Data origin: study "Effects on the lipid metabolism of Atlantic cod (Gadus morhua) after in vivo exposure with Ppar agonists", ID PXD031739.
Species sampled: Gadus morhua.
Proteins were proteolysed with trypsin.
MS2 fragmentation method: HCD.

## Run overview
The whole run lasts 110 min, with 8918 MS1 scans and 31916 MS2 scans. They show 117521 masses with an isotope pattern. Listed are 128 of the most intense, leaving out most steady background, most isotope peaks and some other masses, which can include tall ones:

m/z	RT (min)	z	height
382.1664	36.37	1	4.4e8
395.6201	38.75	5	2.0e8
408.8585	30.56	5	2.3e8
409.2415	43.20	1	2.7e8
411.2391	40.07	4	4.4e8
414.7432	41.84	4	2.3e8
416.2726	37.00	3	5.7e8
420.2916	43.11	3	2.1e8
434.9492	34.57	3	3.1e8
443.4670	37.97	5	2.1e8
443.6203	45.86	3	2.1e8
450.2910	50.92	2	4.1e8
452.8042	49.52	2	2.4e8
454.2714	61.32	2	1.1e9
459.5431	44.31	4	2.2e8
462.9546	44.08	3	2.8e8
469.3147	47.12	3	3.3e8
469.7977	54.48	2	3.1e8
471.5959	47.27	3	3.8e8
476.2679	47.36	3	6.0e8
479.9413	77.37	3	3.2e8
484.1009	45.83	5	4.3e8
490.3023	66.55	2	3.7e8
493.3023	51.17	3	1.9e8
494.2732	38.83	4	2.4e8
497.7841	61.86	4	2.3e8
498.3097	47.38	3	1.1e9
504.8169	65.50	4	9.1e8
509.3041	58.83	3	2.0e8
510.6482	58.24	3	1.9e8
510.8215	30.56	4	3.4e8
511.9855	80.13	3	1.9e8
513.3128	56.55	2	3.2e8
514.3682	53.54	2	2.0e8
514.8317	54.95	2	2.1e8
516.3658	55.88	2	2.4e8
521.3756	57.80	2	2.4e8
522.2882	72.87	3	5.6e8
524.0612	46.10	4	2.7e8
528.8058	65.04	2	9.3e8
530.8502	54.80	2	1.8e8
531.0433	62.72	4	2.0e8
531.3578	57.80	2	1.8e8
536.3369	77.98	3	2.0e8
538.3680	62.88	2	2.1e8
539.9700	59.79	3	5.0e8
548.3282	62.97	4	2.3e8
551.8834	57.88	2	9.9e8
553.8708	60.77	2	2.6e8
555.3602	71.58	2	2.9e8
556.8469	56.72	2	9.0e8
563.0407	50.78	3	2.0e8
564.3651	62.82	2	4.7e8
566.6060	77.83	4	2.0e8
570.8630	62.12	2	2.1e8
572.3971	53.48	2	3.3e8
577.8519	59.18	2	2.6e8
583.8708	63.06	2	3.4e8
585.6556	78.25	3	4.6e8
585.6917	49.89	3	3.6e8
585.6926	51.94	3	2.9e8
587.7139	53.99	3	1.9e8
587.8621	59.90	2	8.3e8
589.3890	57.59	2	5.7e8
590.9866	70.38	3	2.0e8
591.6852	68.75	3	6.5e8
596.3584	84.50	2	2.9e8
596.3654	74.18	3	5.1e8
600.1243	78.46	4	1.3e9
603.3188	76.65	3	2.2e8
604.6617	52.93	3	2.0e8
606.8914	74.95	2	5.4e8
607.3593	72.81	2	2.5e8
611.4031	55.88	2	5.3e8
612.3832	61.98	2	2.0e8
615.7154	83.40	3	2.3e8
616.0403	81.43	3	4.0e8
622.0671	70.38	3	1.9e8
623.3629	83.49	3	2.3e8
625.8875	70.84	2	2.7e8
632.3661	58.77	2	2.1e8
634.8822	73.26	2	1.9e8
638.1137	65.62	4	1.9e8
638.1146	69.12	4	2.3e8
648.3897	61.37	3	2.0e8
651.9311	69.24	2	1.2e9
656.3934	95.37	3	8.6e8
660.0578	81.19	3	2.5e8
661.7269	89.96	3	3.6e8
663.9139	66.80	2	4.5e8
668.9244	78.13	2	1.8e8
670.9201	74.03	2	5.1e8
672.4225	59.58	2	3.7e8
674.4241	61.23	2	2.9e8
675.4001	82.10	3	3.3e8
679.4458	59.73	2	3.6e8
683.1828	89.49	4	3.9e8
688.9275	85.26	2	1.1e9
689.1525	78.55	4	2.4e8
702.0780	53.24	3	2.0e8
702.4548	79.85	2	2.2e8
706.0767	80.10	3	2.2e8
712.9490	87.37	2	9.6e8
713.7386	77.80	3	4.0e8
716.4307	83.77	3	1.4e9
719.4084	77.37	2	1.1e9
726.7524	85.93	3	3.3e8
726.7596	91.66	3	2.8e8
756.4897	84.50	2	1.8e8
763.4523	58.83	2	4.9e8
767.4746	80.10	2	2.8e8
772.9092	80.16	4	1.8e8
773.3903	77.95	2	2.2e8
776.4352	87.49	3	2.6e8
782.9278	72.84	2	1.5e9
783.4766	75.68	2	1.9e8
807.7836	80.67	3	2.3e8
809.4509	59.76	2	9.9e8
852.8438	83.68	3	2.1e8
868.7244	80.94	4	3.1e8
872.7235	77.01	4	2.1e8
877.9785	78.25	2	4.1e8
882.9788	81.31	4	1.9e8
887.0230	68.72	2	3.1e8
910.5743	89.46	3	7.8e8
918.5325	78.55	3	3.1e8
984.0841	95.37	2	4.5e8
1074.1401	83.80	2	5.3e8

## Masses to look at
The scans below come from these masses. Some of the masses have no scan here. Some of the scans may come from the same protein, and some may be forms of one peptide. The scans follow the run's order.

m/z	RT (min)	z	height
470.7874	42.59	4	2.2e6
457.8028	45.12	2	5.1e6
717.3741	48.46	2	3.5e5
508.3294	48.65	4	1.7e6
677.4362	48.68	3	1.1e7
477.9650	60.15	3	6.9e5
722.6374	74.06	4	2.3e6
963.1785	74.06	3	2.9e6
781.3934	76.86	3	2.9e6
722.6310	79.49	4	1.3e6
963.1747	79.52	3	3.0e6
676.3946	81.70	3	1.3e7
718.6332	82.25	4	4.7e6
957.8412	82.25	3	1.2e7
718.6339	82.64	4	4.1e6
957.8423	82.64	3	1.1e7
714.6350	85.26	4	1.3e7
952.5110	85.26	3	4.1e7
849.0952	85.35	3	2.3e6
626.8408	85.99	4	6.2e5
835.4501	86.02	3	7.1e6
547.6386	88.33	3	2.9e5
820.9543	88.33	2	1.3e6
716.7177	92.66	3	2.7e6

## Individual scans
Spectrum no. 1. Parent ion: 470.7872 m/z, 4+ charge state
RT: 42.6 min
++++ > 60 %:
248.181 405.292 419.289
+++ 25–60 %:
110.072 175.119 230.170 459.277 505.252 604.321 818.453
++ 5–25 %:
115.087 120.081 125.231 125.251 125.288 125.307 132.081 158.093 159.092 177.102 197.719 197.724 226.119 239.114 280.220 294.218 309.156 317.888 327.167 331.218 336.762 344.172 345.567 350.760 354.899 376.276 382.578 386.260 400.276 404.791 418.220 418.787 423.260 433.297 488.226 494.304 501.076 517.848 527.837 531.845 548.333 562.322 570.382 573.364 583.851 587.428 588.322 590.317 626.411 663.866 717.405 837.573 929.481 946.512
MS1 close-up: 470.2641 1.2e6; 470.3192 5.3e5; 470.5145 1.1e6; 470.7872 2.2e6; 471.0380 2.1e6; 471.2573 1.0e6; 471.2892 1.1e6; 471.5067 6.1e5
Fragment annotation:
y1: 175.119
y3: 418.220
y4: 505.252
y5: 604.321
y6: 717.405
y7: 818.453
y8: 946.512
b1: 587.428
b1^2+: 294.218
b2^2+: 350.760
b3: 837.573
b3^2+: 419.289
b5^2+: 531.845
b5^3+: 354.899
y1-NH3: 158.093
y2-NH3: 344.172
y4-NH3: 488.226
y8-NH3: 929.481
b6-H2O^2+: 573.364
int PQ: 226.119
int PQT-H2O: 309.156
int PQT: 327.167
immonium H: 110.072
immonium W: 159.092
cleaved tag: 230.170
Match: [+229.1629]-K[+229.1629]IHPQTIVSGWR
Probability: 0.99
From: T-complex protein 1 subunit beta (cct2, A0A8C5A5F7)

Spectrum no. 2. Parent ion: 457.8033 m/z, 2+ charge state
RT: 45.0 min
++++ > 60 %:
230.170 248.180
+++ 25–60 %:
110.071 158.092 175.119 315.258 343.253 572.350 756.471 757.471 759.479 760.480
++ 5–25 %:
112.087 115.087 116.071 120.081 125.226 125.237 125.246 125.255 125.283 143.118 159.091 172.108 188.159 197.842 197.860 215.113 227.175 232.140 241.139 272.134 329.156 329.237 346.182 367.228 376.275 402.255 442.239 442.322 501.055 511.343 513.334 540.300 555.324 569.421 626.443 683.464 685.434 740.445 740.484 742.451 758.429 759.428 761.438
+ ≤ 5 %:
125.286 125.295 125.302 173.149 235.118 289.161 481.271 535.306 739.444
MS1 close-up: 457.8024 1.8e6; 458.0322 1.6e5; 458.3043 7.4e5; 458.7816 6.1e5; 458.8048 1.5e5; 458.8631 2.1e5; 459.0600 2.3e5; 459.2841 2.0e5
Fragment annotation:
y1: 175.119
y2: 232.140
y3: 289.161
y4: 346.182
y6: 572.350
b1: 343.253
b3: 569.421
b4: 626.443
b5: 683.464
b6: 740.484
y1-NH3: 158.092
y2-NH3: 215.113
y3-NH3: 272.134
y4-NH3: 329.156
y5-NH3: 442.239
y6-NH3: 555.324
a1: 315.258
immonium R-NH3: 112.087
cleaved tag: 230.170
Match: [+229.1629]-ILLGGGR
Probability: 0.65
From: T-complex protein 1 subunit beta (cct2, A0A8C5A5F7), if the peptide is right

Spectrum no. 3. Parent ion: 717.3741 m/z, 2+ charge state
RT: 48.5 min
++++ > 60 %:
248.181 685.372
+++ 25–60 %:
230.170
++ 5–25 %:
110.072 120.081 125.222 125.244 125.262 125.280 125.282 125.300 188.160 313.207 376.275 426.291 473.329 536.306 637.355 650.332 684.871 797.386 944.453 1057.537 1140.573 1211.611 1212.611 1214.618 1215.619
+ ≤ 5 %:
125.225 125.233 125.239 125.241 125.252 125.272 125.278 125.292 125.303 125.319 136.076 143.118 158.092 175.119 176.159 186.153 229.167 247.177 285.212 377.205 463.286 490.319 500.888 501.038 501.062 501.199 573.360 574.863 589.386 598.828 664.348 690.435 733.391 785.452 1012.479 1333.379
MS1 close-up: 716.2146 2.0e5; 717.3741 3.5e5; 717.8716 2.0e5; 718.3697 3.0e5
Fragment annotation:
y1: 376.275
y2: 536.306
y5: 944.453
y6: 1057.537
b1: 377.205
b3: 637.355
b4: 797.386
b2-CH4SO: 426.291
b3-CH4SO: 573.360
b4-CH4SO: 733.391
precursor-CH4SO^2+: 685.372
immonium F: 120.081
cleaved tag: 230.170
Match: [+229.1629]-M[+15.9949]LFC[+57.0215]TC[+57.0215]K[+229.1629]
Probability: 0.90
From: Carnitine O-octanoyltransferase (CROT, A0A8C5C071)

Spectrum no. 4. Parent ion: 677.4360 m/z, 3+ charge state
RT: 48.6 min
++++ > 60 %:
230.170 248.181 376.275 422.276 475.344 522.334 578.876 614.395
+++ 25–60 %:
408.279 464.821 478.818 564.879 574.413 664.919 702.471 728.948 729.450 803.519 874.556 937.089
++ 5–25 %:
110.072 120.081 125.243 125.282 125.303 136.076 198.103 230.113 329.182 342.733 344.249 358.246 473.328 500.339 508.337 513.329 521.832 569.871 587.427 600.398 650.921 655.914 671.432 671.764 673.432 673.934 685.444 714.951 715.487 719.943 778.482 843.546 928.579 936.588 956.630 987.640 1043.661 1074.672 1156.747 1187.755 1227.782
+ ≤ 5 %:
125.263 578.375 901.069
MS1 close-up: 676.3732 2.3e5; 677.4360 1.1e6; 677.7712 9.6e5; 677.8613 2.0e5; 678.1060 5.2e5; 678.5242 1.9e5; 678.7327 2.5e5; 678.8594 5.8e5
Fragment annotation:
y1: 376.275
y2: 475.344
y3: 574.413
y4: 702.471
y5: 803.519
y6: 874.556
y7: 987.640
y8: 1074.672
y9: 1187.755
b1: 587.427
b2: 715.487
b2^2+: 358.246
b3: 843.546
b3^2+: 422.276
b4: 956.630
b4^2+: 478.818
b5: 1043.661
b5^2+: 522.334
b6: 1156.747
b6^2+: 578.876
b7: 1227.782
b7^2+: 614.395
b8^2+: 664.919
b9^2+: 728.948
b10^2+: 778.482
y4-NH3: 685.444
b5-H2O^2+: 513.329
b6-H2O^2+: 569.871
b8-H2O^2+: 655.914
b9-H2O^2+: 719.943
precursor-H2O^3+: 671.432
precursor-NH3^3+: 671.764
int TQ: 230.113
int QIS: 329.182
cleaved tag: 230.170
b9^2+ isotope: 729.450
Match: [+229.1629]-K[+229.1629]QQISLATQVVK[+229.1629]
Probability: 0.99
From: T-complex protein 1 subunit epsilon (A0A8C4ZTR8)

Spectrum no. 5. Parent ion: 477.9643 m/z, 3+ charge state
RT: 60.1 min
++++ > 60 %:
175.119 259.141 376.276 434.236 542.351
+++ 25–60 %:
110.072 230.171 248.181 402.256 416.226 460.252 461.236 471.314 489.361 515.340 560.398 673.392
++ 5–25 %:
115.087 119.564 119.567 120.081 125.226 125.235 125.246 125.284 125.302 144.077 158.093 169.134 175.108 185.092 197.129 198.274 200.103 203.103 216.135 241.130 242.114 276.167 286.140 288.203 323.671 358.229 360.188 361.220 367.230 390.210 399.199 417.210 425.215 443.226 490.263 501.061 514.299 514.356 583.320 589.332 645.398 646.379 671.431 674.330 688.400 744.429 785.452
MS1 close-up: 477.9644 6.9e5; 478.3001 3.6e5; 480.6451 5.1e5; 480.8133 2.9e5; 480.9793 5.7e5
Fragment annotation:
y1: 376.276
y2: 489.361
y3: 560.398
b2: 358.229
b3: 471.314
b4: 542.351
b5: 673.392
b6: 744.429
y4-NH3: 671.431
a4: 514.356
a5: 645.398
cleaved tag: 230.171
Match: [+229.1629]-GAIAMAQALK[+229.1629]
Probability: 0.98
From: Ran GTPase activating protein 1 (RANGAP1, A0A8C5B5C0)

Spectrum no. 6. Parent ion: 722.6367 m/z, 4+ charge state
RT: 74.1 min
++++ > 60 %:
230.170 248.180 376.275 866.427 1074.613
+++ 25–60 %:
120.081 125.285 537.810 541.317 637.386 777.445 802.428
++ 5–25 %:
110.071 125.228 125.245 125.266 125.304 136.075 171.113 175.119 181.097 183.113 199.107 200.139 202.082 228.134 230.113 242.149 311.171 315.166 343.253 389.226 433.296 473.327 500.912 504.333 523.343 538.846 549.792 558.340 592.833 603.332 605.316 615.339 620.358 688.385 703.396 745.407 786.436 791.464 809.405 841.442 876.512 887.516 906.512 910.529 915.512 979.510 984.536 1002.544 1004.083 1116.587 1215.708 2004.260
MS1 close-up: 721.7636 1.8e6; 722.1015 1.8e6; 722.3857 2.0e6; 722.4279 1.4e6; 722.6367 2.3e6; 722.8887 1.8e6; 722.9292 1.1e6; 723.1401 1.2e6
Fragment annotation:
y1: 376.275
y2: 523.343
y3: 637.386
y5: 841.442
b3: 605.316
b5: 809.405
b6: 866.427
b7: 979.510
y3-NH3: 620.358
y5-CH4SO: 777.445
y6-CH4SO: 876.512
y8-CH4SO: 1074.613
y16-H2O^2+: 1002.544
b3-CH4SO: 541.317
b4-CH4SO: 688.385
b5-CH4SO: 745.407
b6-CH4SO: 802.428
b7-CH4SO: 915.512
b9-CH4SO: 1116.587
int GGL: 228.134
int LSN: 315.166
immonium F: 120.081
cleaved tag: 230.170
Match: [+229.1629]-M[+15.9949]LDFGGLSNLQVTQPTVGM[+15.9949]NFK[+229.1629]
Probability: 0.90
From: Small ribosomal subunit protein eS17 (A0A8C5F661)

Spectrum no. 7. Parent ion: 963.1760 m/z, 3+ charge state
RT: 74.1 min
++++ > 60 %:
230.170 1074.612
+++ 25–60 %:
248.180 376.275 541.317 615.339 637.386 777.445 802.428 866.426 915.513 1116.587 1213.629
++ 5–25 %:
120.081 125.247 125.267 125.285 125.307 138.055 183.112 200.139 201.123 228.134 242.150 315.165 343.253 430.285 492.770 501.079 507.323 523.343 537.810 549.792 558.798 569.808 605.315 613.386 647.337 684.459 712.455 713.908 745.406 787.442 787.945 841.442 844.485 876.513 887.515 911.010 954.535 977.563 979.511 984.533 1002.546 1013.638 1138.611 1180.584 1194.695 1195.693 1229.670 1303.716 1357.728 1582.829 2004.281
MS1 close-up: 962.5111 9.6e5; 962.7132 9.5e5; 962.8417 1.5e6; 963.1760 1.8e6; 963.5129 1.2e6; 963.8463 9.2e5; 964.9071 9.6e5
Same neutral mass as scan 6, in a different charge state and at about the same time. Recurring here: that scan's b3, b6, b7, y1, y2, y3 and y5.
Fragment annotation:
y1: 376.275
y2: 523.343
y3: 637.386
y5: 841.442
y8: 1138.611
y8^2+: 569.808
b3: 605.315
b6: 866.426
b7: 979.511
b9: 1180.584
y5-CH4SO: 777.445
y6-CH4SO: 876.513
y7-CH4SO: 977.563
y8-CH4SO: 1074.612
y8-CH4SO^2+: 537.810
y10-CH4SO: 1303.716
y16-H2O^2+: 1002.546
b3-CH4SO: 541.317
b5-CH4SO: 745.406
b6-CH4SO: 802.428
b7-CH4SO: 915.513
b9-CH4SO: 1116.587
b10-CH4SO: 1229.670
b11-CH4SO: 1357.728
immonium F: 120.081
cleaved tag: 230.170
Match: [+229.1629]-M[+15.9949]LDFGGLSNLQVTQPTVGM[+15.9949]NFK[+229.1629]
Probability: 0.90
From: Small ribosomal subunit protein eS17 (A0A8C5F661)

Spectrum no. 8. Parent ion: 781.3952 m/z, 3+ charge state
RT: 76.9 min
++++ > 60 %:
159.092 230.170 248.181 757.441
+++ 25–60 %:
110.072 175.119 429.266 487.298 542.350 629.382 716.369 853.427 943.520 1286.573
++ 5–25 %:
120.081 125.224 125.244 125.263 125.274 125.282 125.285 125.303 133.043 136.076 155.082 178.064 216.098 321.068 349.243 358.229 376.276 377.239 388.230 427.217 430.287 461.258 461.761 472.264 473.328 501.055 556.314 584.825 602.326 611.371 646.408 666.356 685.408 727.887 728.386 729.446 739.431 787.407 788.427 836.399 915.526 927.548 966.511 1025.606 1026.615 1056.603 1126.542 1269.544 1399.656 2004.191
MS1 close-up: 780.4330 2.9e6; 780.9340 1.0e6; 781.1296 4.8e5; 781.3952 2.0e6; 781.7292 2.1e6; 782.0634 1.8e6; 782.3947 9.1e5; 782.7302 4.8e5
Fragment annotation:
y1: 175.119
y3: 388.230
y4: 487.298
y5: 602.326
y6: 716.369
y7: 853.427
y7^2+: 427.217
y8: 966.511
y9: 1126.542
y10: 1286.573
y11: 1399.656
b1: 358.229
b2: 429.266
b3: 542.350
b4: 629.382
b5: 757.441
b6: 943.520
b7: 1056.603
y7-NH3: 836.399
y10-NH3: 1269.544
b4-H2O: 611.371
b5-H2O: 739.431
a5: 729.446
a6: 915.526
int SQ: 216.098
int C[+57.0215]C[+57.0215]: 321.068
immonium H: 110.072
immonium C(cam): 133.043
immonium W: 159.092
cleaved tag: 230.170
Match: [+229.1629]-QALSQWLC[+57.0215]C[+57.0215]LHNDVNVR
Probability: 0.99
From: Sulfhydryl oxidase (GFER, A0A8C4ZEC3)

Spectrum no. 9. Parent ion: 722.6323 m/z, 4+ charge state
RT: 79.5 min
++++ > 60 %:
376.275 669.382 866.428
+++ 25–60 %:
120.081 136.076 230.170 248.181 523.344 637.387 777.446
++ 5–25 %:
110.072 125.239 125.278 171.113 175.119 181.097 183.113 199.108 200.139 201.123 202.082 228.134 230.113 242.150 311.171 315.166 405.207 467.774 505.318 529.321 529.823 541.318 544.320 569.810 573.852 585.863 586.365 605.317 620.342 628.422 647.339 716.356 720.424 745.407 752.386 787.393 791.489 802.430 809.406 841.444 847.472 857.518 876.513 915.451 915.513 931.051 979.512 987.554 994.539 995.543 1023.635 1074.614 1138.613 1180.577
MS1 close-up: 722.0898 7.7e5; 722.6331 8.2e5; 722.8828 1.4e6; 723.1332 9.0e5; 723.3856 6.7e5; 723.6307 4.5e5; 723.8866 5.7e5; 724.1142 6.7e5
Same neutral mass as scan 7, in a different charge state, but 5 min later. The peaks in common include scan 7's b7, b9, y1, y2, y3, y5, y8 and y8^2+.
Fragment annotation:
y1: 376.275
y2: 523.344
y3: 637.387
y5: 841.444
y8: 1138.613
y8^2+: 569.810
b3: 605.317
b4: 752.386
b5: 809.406
b6: 866.428
b7: 979.512
b9: 1180.577
y4-CH4SO: 720.424
y5-CH4SO: 777.446
y6-CH4SO: 876.513
y8-CH4SO: 1074.614
b3-CH4SO: 541.318
b5-CH4SO: 745.407
b6-CH4SO: 802.430
b7-CH4SO: 915.513
int GGL: 228.134
int LSN: 315.166
immonium F: 120.081
cleaved tag: 230.170
Match: [+229.1629]-M[+15.9949]LDFGGLSNLQVTQPTVGM[+15.9949]NFK[+229.1629]
Probability: 0.99
From: Small ribosomal subunit protein eS17 (A0A8C5F661)

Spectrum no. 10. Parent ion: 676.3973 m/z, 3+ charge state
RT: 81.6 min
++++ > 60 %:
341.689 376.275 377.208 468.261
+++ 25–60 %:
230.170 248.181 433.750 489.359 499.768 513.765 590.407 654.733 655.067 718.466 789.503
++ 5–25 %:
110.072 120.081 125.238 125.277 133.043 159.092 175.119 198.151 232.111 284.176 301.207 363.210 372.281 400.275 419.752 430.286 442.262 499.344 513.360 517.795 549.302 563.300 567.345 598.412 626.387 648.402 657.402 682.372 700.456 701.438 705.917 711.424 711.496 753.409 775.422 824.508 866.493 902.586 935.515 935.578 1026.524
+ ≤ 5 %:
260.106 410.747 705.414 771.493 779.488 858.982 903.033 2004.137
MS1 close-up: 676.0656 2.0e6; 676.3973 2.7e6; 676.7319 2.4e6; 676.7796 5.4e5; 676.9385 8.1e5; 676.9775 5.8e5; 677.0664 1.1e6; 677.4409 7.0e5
Fragment annotation:
y1: 376.275
y2: 489.359
y3: 590.407
y4: 718.466
y5: 789.503
y6: 902.586
b2: 430.286
b3: 567.345
b3^2+: 284.176
b4: 682.372
b4^2+: 341.689
b5: 753.409
b5^2+: 377.208
b6: 866.493
b6^2+: 433.750
b7: 1026.524
b7^2+: 513.765
b8^2+: 563.300
y4-H2O: 700.456
y4-NH3: 701.438
y5-H2O: 771.493
int C[+57.0215]V-CO: 232.111
int C[+57.0215]V: 260.106
immonium H: 110.072
immonium C(cam): 133.043
cleaved tag: 230.170
Match: [+229.1629]-SLHDALC[+57.0215]VLAQTIK[+229.1629]
Probability: 0.99
From: T-complex protein 1 subunit beta (cct2, A0A8C5A5F7)

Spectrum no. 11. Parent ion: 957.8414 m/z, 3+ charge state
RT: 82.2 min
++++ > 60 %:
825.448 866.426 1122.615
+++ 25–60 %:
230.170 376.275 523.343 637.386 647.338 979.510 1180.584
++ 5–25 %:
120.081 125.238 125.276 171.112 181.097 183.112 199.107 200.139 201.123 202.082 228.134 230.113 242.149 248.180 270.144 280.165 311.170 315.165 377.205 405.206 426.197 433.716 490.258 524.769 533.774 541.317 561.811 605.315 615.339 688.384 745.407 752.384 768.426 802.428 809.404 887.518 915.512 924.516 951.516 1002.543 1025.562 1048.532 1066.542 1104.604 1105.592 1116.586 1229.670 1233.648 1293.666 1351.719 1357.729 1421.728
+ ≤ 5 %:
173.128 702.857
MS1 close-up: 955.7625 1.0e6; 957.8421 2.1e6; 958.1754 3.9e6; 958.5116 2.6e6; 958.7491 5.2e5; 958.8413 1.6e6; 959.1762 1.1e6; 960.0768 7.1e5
Relative to scan 9, the neutral mass is about 16.00 Da lighter. The peaks in common include scan 9's b4, b5, b6, b7, b9, y1, y2 and y3. Moved by the same mass, divided by the ion's charge: that scan's y5 to 825.448, y8 to 1122.615, y8^2+ to 561.811.
Fragment annotation:
y1: 376.275
y2: 523.343
y3: 637.386
y4: 768.426
y5: 825.448
y6: 924.516
y7: 1025.562
y8: 1122.615
y8^2+: 561.811
y10: 1351.719
b1: 377.205
b3: 605.315
b4: 752.384
b5: 809.404
b6: 866.426
b7: 979.510
b8: 1066.542
b9: 1180.584
b10: 1293.666
b11: 1421.728
y8-H2O: 1104.604
y8-NH3: 1105.592
y9-NH3: 1233.648
b3-CH4SO: 541.317
b4-CH4SO: 688.384
b5-CH4SO: 745.407
b6-CH4SO: 802.428
b7-CH4SO: 915.512
b8-CH4SO: 1002.543
b8-H2O: 1048.532
b9-CH4SO: 1116.586
b10-CH4SO: 1229.670
b11-CH4SO: 1357.729
a7: 951.516
int GL: 171.112
int LS-CO: 173.128
int PT-H2O: 181.097
int LS-H2O: 183.112
int PT: 199.107
int NL-CO: 200.139
int LS: 201.123
int SN: 202.082
int NL: 228.134
int TQ: 230.113
int LQ: 242.149
int LSN: 315.165
immonium F: 120.081
cleaved tag: 230.170
Match: [+229.1629]-M[+15.9949]LDFGGLSNLQVTQPTVGMNFK[+229.1629]
Probability: 0.99
From: Small ribosomal subunit protein eS17 (A0A8C5F661)

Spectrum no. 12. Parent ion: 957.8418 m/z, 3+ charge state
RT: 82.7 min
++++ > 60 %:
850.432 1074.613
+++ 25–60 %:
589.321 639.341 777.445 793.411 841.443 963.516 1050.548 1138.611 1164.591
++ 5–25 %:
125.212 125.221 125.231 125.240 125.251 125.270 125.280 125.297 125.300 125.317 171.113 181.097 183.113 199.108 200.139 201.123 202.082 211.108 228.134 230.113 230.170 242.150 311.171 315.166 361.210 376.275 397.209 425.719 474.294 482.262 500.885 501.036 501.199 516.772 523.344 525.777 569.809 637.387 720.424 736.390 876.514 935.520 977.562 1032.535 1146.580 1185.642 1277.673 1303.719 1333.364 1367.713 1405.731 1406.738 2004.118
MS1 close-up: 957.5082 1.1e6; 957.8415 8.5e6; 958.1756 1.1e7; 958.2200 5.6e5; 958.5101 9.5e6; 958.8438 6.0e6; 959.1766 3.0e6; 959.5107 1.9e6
The same precursor as scan 11. A modification may sit on another residue here, which would move the fragments between the two sites. Shared peaks include scan 11's y1, y2 and y3.
Fragment annotation:
y1: 376.275
y2: 523.344
y3: 637.387
y5: 841.443
y8: 1138.611
y8^2+: 569.809
y10: 1367.713
b1: 361.210
b2: 474.294
b3: 589.321
b4: 736.390
b5: 793.411
b6: 850.432
b7: 963.516
b8: 1050.548
b9: 1164.591
b10: 1277.673
b11: 1405.731
y4-CH4SO: 720.424
y5-CH4SO: 777.445
y6-CH4SO: 876.514
y7-CH4SO: 977.562
y8-CH4SO: 1074.613
y10-CH4SO: 1303.719
b8-H2O: 1032.535
b9-H2O: 1146.580
a7: 935.520
int GL: 171.113
int PT-H2O: 181.097
int LS-H2O: 183.113
int PT: 199.108
int NL-CO: 200.139
int LS: 201.123
int SN: 202.082
int NL: 228.134
int TQ: 230.113
int LQ: 242.150
int LSN: 315.166
cleaved tag: 230.170
b11 isotope: 1406.738
Match: [+229.1629]-MLDFGGLSNLQVTQPTVGM[+15.9949]NFK[+229.1629]
Probability: 0.99
From: Small ribosomal subunit protein eS17 (A0A8C5F661)

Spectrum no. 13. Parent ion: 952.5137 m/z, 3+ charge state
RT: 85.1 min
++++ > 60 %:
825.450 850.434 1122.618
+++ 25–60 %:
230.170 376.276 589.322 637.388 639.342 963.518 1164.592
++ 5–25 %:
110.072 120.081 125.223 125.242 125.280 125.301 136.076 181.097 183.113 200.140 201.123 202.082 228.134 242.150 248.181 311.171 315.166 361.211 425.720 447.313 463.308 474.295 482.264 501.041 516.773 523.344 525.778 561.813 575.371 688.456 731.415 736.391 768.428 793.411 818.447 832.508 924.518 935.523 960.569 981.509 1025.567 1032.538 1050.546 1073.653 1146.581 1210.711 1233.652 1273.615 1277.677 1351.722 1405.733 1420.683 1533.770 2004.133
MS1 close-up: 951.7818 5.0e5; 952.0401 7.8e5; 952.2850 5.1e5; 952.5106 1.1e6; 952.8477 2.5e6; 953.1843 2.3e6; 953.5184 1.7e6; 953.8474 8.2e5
Compared with scan 11, this peptide measures about 15.98 Da lighter. Recurring here: scan 11's y3, y4, y5, y6, y7, y8, y8^2+ and y10. Moved by the same mass: that scan's b3 to 589.322, b4 to 736.391, b5 to 793.411, b6 to 850.434, b7 to 963.518.
Fragment annotation:
y1: 376.276
y2: 523.344
y3: 637.388
y4: 768.428
y5: 825.450
y6: 924.518
y7: 1025.567
y8: 1122.618
y8^2+: 561.813
y10: 1351.722
b1: 361.211
b2: 474.295
b3: 589.322
b4: 736.391
b5: 793.411
b6: 850.434
b7: 963.518
b8: 1050.546
b9: 1164.592
b10: 1277.677
b11: 1405.733
y9-NH3: 1233.652
b8-H2O: 1032.538
b9-H2O: 1146.581
a7: 935.523
int LS-H2O: 183.113
int NL-CO: 200.140
int LS: 201.123
int SN: 202.082
int NL: 228.134
int LQ: 242.150
int LSN: 315.166
immonium F: 120.081
cleaved tag: 230.170
Match: [+229.1629]-MLDFGGLSNLQVTQPTVGMNFK[+229.1629]
Probability: 0.99
From: Small ribosomal subunit protein eS17 (A0A8C5F661)

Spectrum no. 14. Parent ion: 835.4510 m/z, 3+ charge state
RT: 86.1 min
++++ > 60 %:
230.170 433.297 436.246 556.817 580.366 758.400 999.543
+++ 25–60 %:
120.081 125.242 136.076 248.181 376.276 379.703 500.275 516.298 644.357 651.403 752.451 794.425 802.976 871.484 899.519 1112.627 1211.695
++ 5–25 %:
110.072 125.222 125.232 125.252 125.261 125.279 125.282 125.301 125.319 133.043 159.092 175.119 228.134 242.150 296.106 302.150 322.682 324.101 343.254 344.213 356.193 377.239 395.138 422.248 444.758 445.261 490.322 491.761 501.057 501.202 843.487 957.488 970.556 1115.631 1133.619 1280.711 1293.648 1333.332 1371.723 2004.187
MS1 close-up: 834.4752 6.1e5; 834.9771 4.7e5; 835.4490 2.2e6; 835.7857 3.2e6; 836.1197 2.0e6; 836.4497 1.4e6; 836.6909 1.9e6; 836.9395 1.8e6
Fragment annotation:
y1: 376.276
y2: 433.297
y3: 580.366
y4: 651.403
y5: 752.451
y6: 899.519
y7: 970.556
y8: 1133.619
y9: 1293.648
b1: 344.213
b2: 445.261
b3: 516.298
b4: 644.357
b5: 758.400
b6: 871.484
b7: 999.543
b8: 1112.627
b9: 1211.695
b10: 1371.723
a6: 843.487
int NL: 228.134
int LQ: 242.150
int C[+57.0215]Y-CO: 296.106
int C[+57.0215]Y: 324.101
int QNL: 356.193
int C[+57.0215]YA: 395.138
immonium F: 120.081
immonium C(cam): 133.043
immonium Y: 136.076
cleaved tag: 230.170
Match: [+229.1629]-NTAQNLQLVC[+57.0215]YAFTAFGK[+229.1629]
Probability: 0.99
From: Carnitine O-octanoyltransferase (CROT, A0A8C5C071)

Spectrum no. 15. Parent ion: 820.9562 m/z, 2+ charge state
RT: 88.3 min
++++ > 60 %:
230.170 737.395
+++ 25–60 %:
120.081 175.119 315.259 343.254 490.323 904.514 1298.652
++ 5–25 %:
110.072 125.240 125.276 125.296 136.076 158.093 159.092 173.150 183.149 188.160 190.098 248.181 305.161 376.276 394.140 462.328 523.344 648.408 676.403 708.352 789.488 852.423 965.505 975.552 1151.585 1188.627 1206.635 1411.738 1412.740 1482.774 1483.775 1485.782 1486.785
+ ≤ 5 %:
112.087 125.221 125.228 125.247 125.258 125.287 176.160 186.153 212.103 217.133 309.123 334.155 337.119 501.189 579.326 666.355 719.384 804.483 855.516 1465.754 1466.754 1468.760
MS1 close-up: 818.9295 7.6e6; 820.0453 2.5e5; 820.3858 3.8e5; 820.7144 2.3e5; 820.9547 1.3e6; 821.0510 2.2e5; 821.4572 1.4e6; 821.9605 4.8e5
Fragment annotation:
y1: 175.119
y5: 579.326
y6: 666.355
y7: 737.395
y8: 852.423
y9: 965.505
y10: 1151.585
y11: 1298.652
b1: 343.254
b2: 490.323
b3: 676.403
b4: 789.488
b5: 904.514
b6: 975.552
b9: 1206.635
y1-NH3: 158.093
y2-NH3: 305.161
y7-H2O: 719.384
b9-H2O: 1188.627
a1: 315.259
a2: 462.328
a3: 648.408
int FW: 334.155
immonium R-NH3: 112.087
immonium F: 120.081
immonium W: 159.092
cleaved tag: 230.170
Match: [+229.1629]-LFWLDASSGLFR
Probability: 0.99
From: HP domain-containing protein (svild, A0A8C5C953)

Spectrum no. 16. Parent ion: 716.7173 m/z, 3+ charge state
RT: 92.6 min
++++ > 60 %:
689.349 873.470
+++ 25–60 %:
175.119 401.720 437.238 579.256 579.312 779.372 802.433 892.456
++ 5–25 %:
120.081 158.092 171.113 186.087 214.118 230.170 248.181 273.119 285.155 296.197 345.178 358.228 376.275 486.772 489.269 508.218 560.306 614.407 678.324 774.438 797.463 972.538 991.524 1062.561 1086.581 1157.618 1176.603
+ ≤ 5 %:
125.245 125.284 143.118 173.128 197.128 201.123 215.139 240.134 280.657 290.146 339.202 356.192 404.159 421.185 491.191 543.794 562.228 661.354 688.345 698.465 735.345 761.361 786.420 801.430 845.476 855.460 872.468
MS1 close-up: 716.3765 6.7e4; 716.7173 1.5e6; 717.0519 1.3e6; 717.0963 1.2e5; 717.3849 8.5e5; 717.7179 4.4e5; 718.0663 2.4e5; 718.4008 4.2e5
Fragment annotation:
y1: 175.119
y2: 290.146
y3: 421.185
y4: 508.218
y5: 579.256
y6: 678.324
y7: 779.372
y8: 892.456
y9: 991.524
y10: 1062.561
y11: 1176.603
b1: 358.228
b2: 489.269
b3: 560.306
b4: 689.349
b5: 802.433
b6: 873.470
b7: 972.538
b8: 1086.581
b9: 1157.618
y1-NH3: 158.092
y2-NH3: 273.119
y3-NH3: 404.159
y4-NH3: 491.191
y5-NH3: 562.228
y7-H2O: 761.361
b6-H2O: 855.460
a4: 661.354
a5: 774.438
a6: 845.476
int AV-CO: 143.118
int AV: 171.113
int TV-CO: 173.128
int NA: 186.087
int LT-H2O: 197.128
int TV: 201.123
int VN: 214.118
int LT: 215.139
int AVN: 285.155
int AVNA: 356.192
cleaved tag: 230.170
Match: [+229.1629]-QMAEIAVNAVLTVASMDR
Probability: 0.99
From: T-complex protein 1 subunit epsilon (A0A8C4ZTR8)

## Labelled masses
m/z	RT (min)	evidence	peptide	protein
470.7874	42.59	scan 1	[+229.1629]-K[+229.1629]IHPQTIVSGWR	cct2
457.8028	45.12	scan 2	[+229.1629]-ILLGGGR (uncertain)	cct2, if the peptide is right
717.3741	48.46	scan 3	[+229.1629]-M[+15.9949]LFC[+57.0215]TC[+57.0215]K[+229.1629]	CROT
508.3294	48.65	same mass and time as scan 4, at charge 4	[+229.1629]-K[+229.1629]QQISLATQVVK[+229.1629]	T-complex protein 1 subunit epsilon (A0A8C4ZTR8)
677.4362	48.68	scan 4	[+229.1629]-K[+229.1629]QQISLATQVVK[+229.1629]	T-complex protein 1 subunit epsilon (A0A8C4ZTR8)
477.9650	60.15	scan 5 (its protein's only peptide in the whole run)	[+229.1629]-GAIAMAQALK[+229.1629]	RANGAP1 (rests on one peptide)
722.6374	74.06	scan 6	[+229.1629]-M[+15.9949]LDFGGLSNLQVTQPTVGM[+15.9949]NFK[+229.1629]	Small ribosomal subunit protein eS17 (A0A8C5F661)
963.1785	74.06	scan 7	[+229.1629]-M[+15.9949]LDFGGLSNLQVTQPTVGM[+15.9949]NFK[+229.1629]	Small ribosomal subunit protein eS17 (A0A8C5F661)
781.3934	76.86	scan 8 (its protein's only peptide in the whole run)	[+229.1629]-QALSQWLC[+57.0215]C[+57.0215]LHNDVNVR	GFER (rests on one peptide)
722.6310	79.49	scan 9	[+229.1629]-M[+15.9949]LDFGGLSNLQVTQPTVGM[+15.9949]NFK[+229.1629]	Small ribosomal subunit protein eS17 (A0A8C5F661)
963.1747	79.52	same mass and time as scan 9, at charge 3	[+229.1629]-M[+15.9949]LDFGGLSNLQVTQPTVGM[+15.9949]NFK[+229.1629]	Small ribosomal subunit protein eS17 (A0A8C5F661)
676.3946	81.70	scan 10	[+229.1629]-SLHDALC[+57.0215]VLAQTIK[+229.1629]	cct2
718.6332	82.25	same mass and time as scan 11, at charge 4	[+229.1629]-M[+15.9949]LDFGGLSNLQVTQPTVGMNFK[+229.1629]	Small ribosomal subunit protein eS17 (A0A8C5F661)
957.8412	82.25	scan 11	[+229.1629]-M[+15.9949]LDFGGLSNLQVTQPTVGMNFK[+229.1629]	Small ribosomal subunit protein eS17 (A0A8C5F661)
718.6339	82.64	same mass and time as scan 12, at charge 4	[+229.1629]-MLDFGGLSNLQVTQPTVGM[+15.9949]NFK[+229.1629]	Small ribosomal subunit protein eS17 (A0A8C5F661)
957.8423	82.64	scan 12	[+229.1629]-MLDFGGLSNLQVTQPTVGM[+15.9949]NFK[+229.1629]	Small ribosomal subunit protein eS17 (A0A8C5F661)
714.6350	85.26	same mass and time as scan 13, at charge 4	[+229.1629]-MLDFGGLSNLQVTQPTVGMNFK[+229.1629]	Small ribosomal subunit protein eS17 (A0A8C5F661)
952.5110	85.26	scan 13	[+229.1629]-MLDFGGLSNLQVTQPTVGMNFK[+229.1629]	Small ribosomal subunit protein eS17 (A0A8C5F661)
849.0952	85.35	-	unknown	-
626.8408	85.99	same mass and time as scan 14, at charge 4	[+229.1629]-NTAQNLQLVC[+57.0215]YAFTAFGK[+229.1629]	CROT
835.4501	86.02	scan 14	[+229.1629]-NTAQNLQLVC[+57.0215]YAFTAFGK[+229.1629]	CROT
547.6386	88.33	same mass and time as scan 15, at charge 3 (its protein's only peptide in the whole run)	[+229.1629]-LFWLDASSGLFR	svild (rests on one peptide)
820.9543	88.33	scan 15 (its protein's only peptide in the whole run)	[+229.1629]-LFWLDASSGLFR	svild (rests on one peptide)
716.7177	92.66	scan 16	[+229.1629]-QMAEIAVNAVLTVASMDR	T-complex protein 1 subunit epsilon (A0A8C4ZTR8)

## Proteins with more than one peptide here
- Scans 1 and 10: 2 peptides of T-complex protein 1 subunit beta (cct2, A0A8C5A5F7). These scans cover residues 120-131 and 389-402 of its 535 residues. Scan 2 may belong here too.
- Scans 3 and 14: 2 peptides of Carnitine O-octanoyltransferase (CROT, A0A8C5C071). These scans cover residues 149-155 and 363-380 of its 586 residues.
- Scans 4 and 16: 2 peptides of T-complex protein 1 subunit epsilon (A0A8C4ZTR8). These scans cover residues 228-245 and 558-569 of its 585 residues.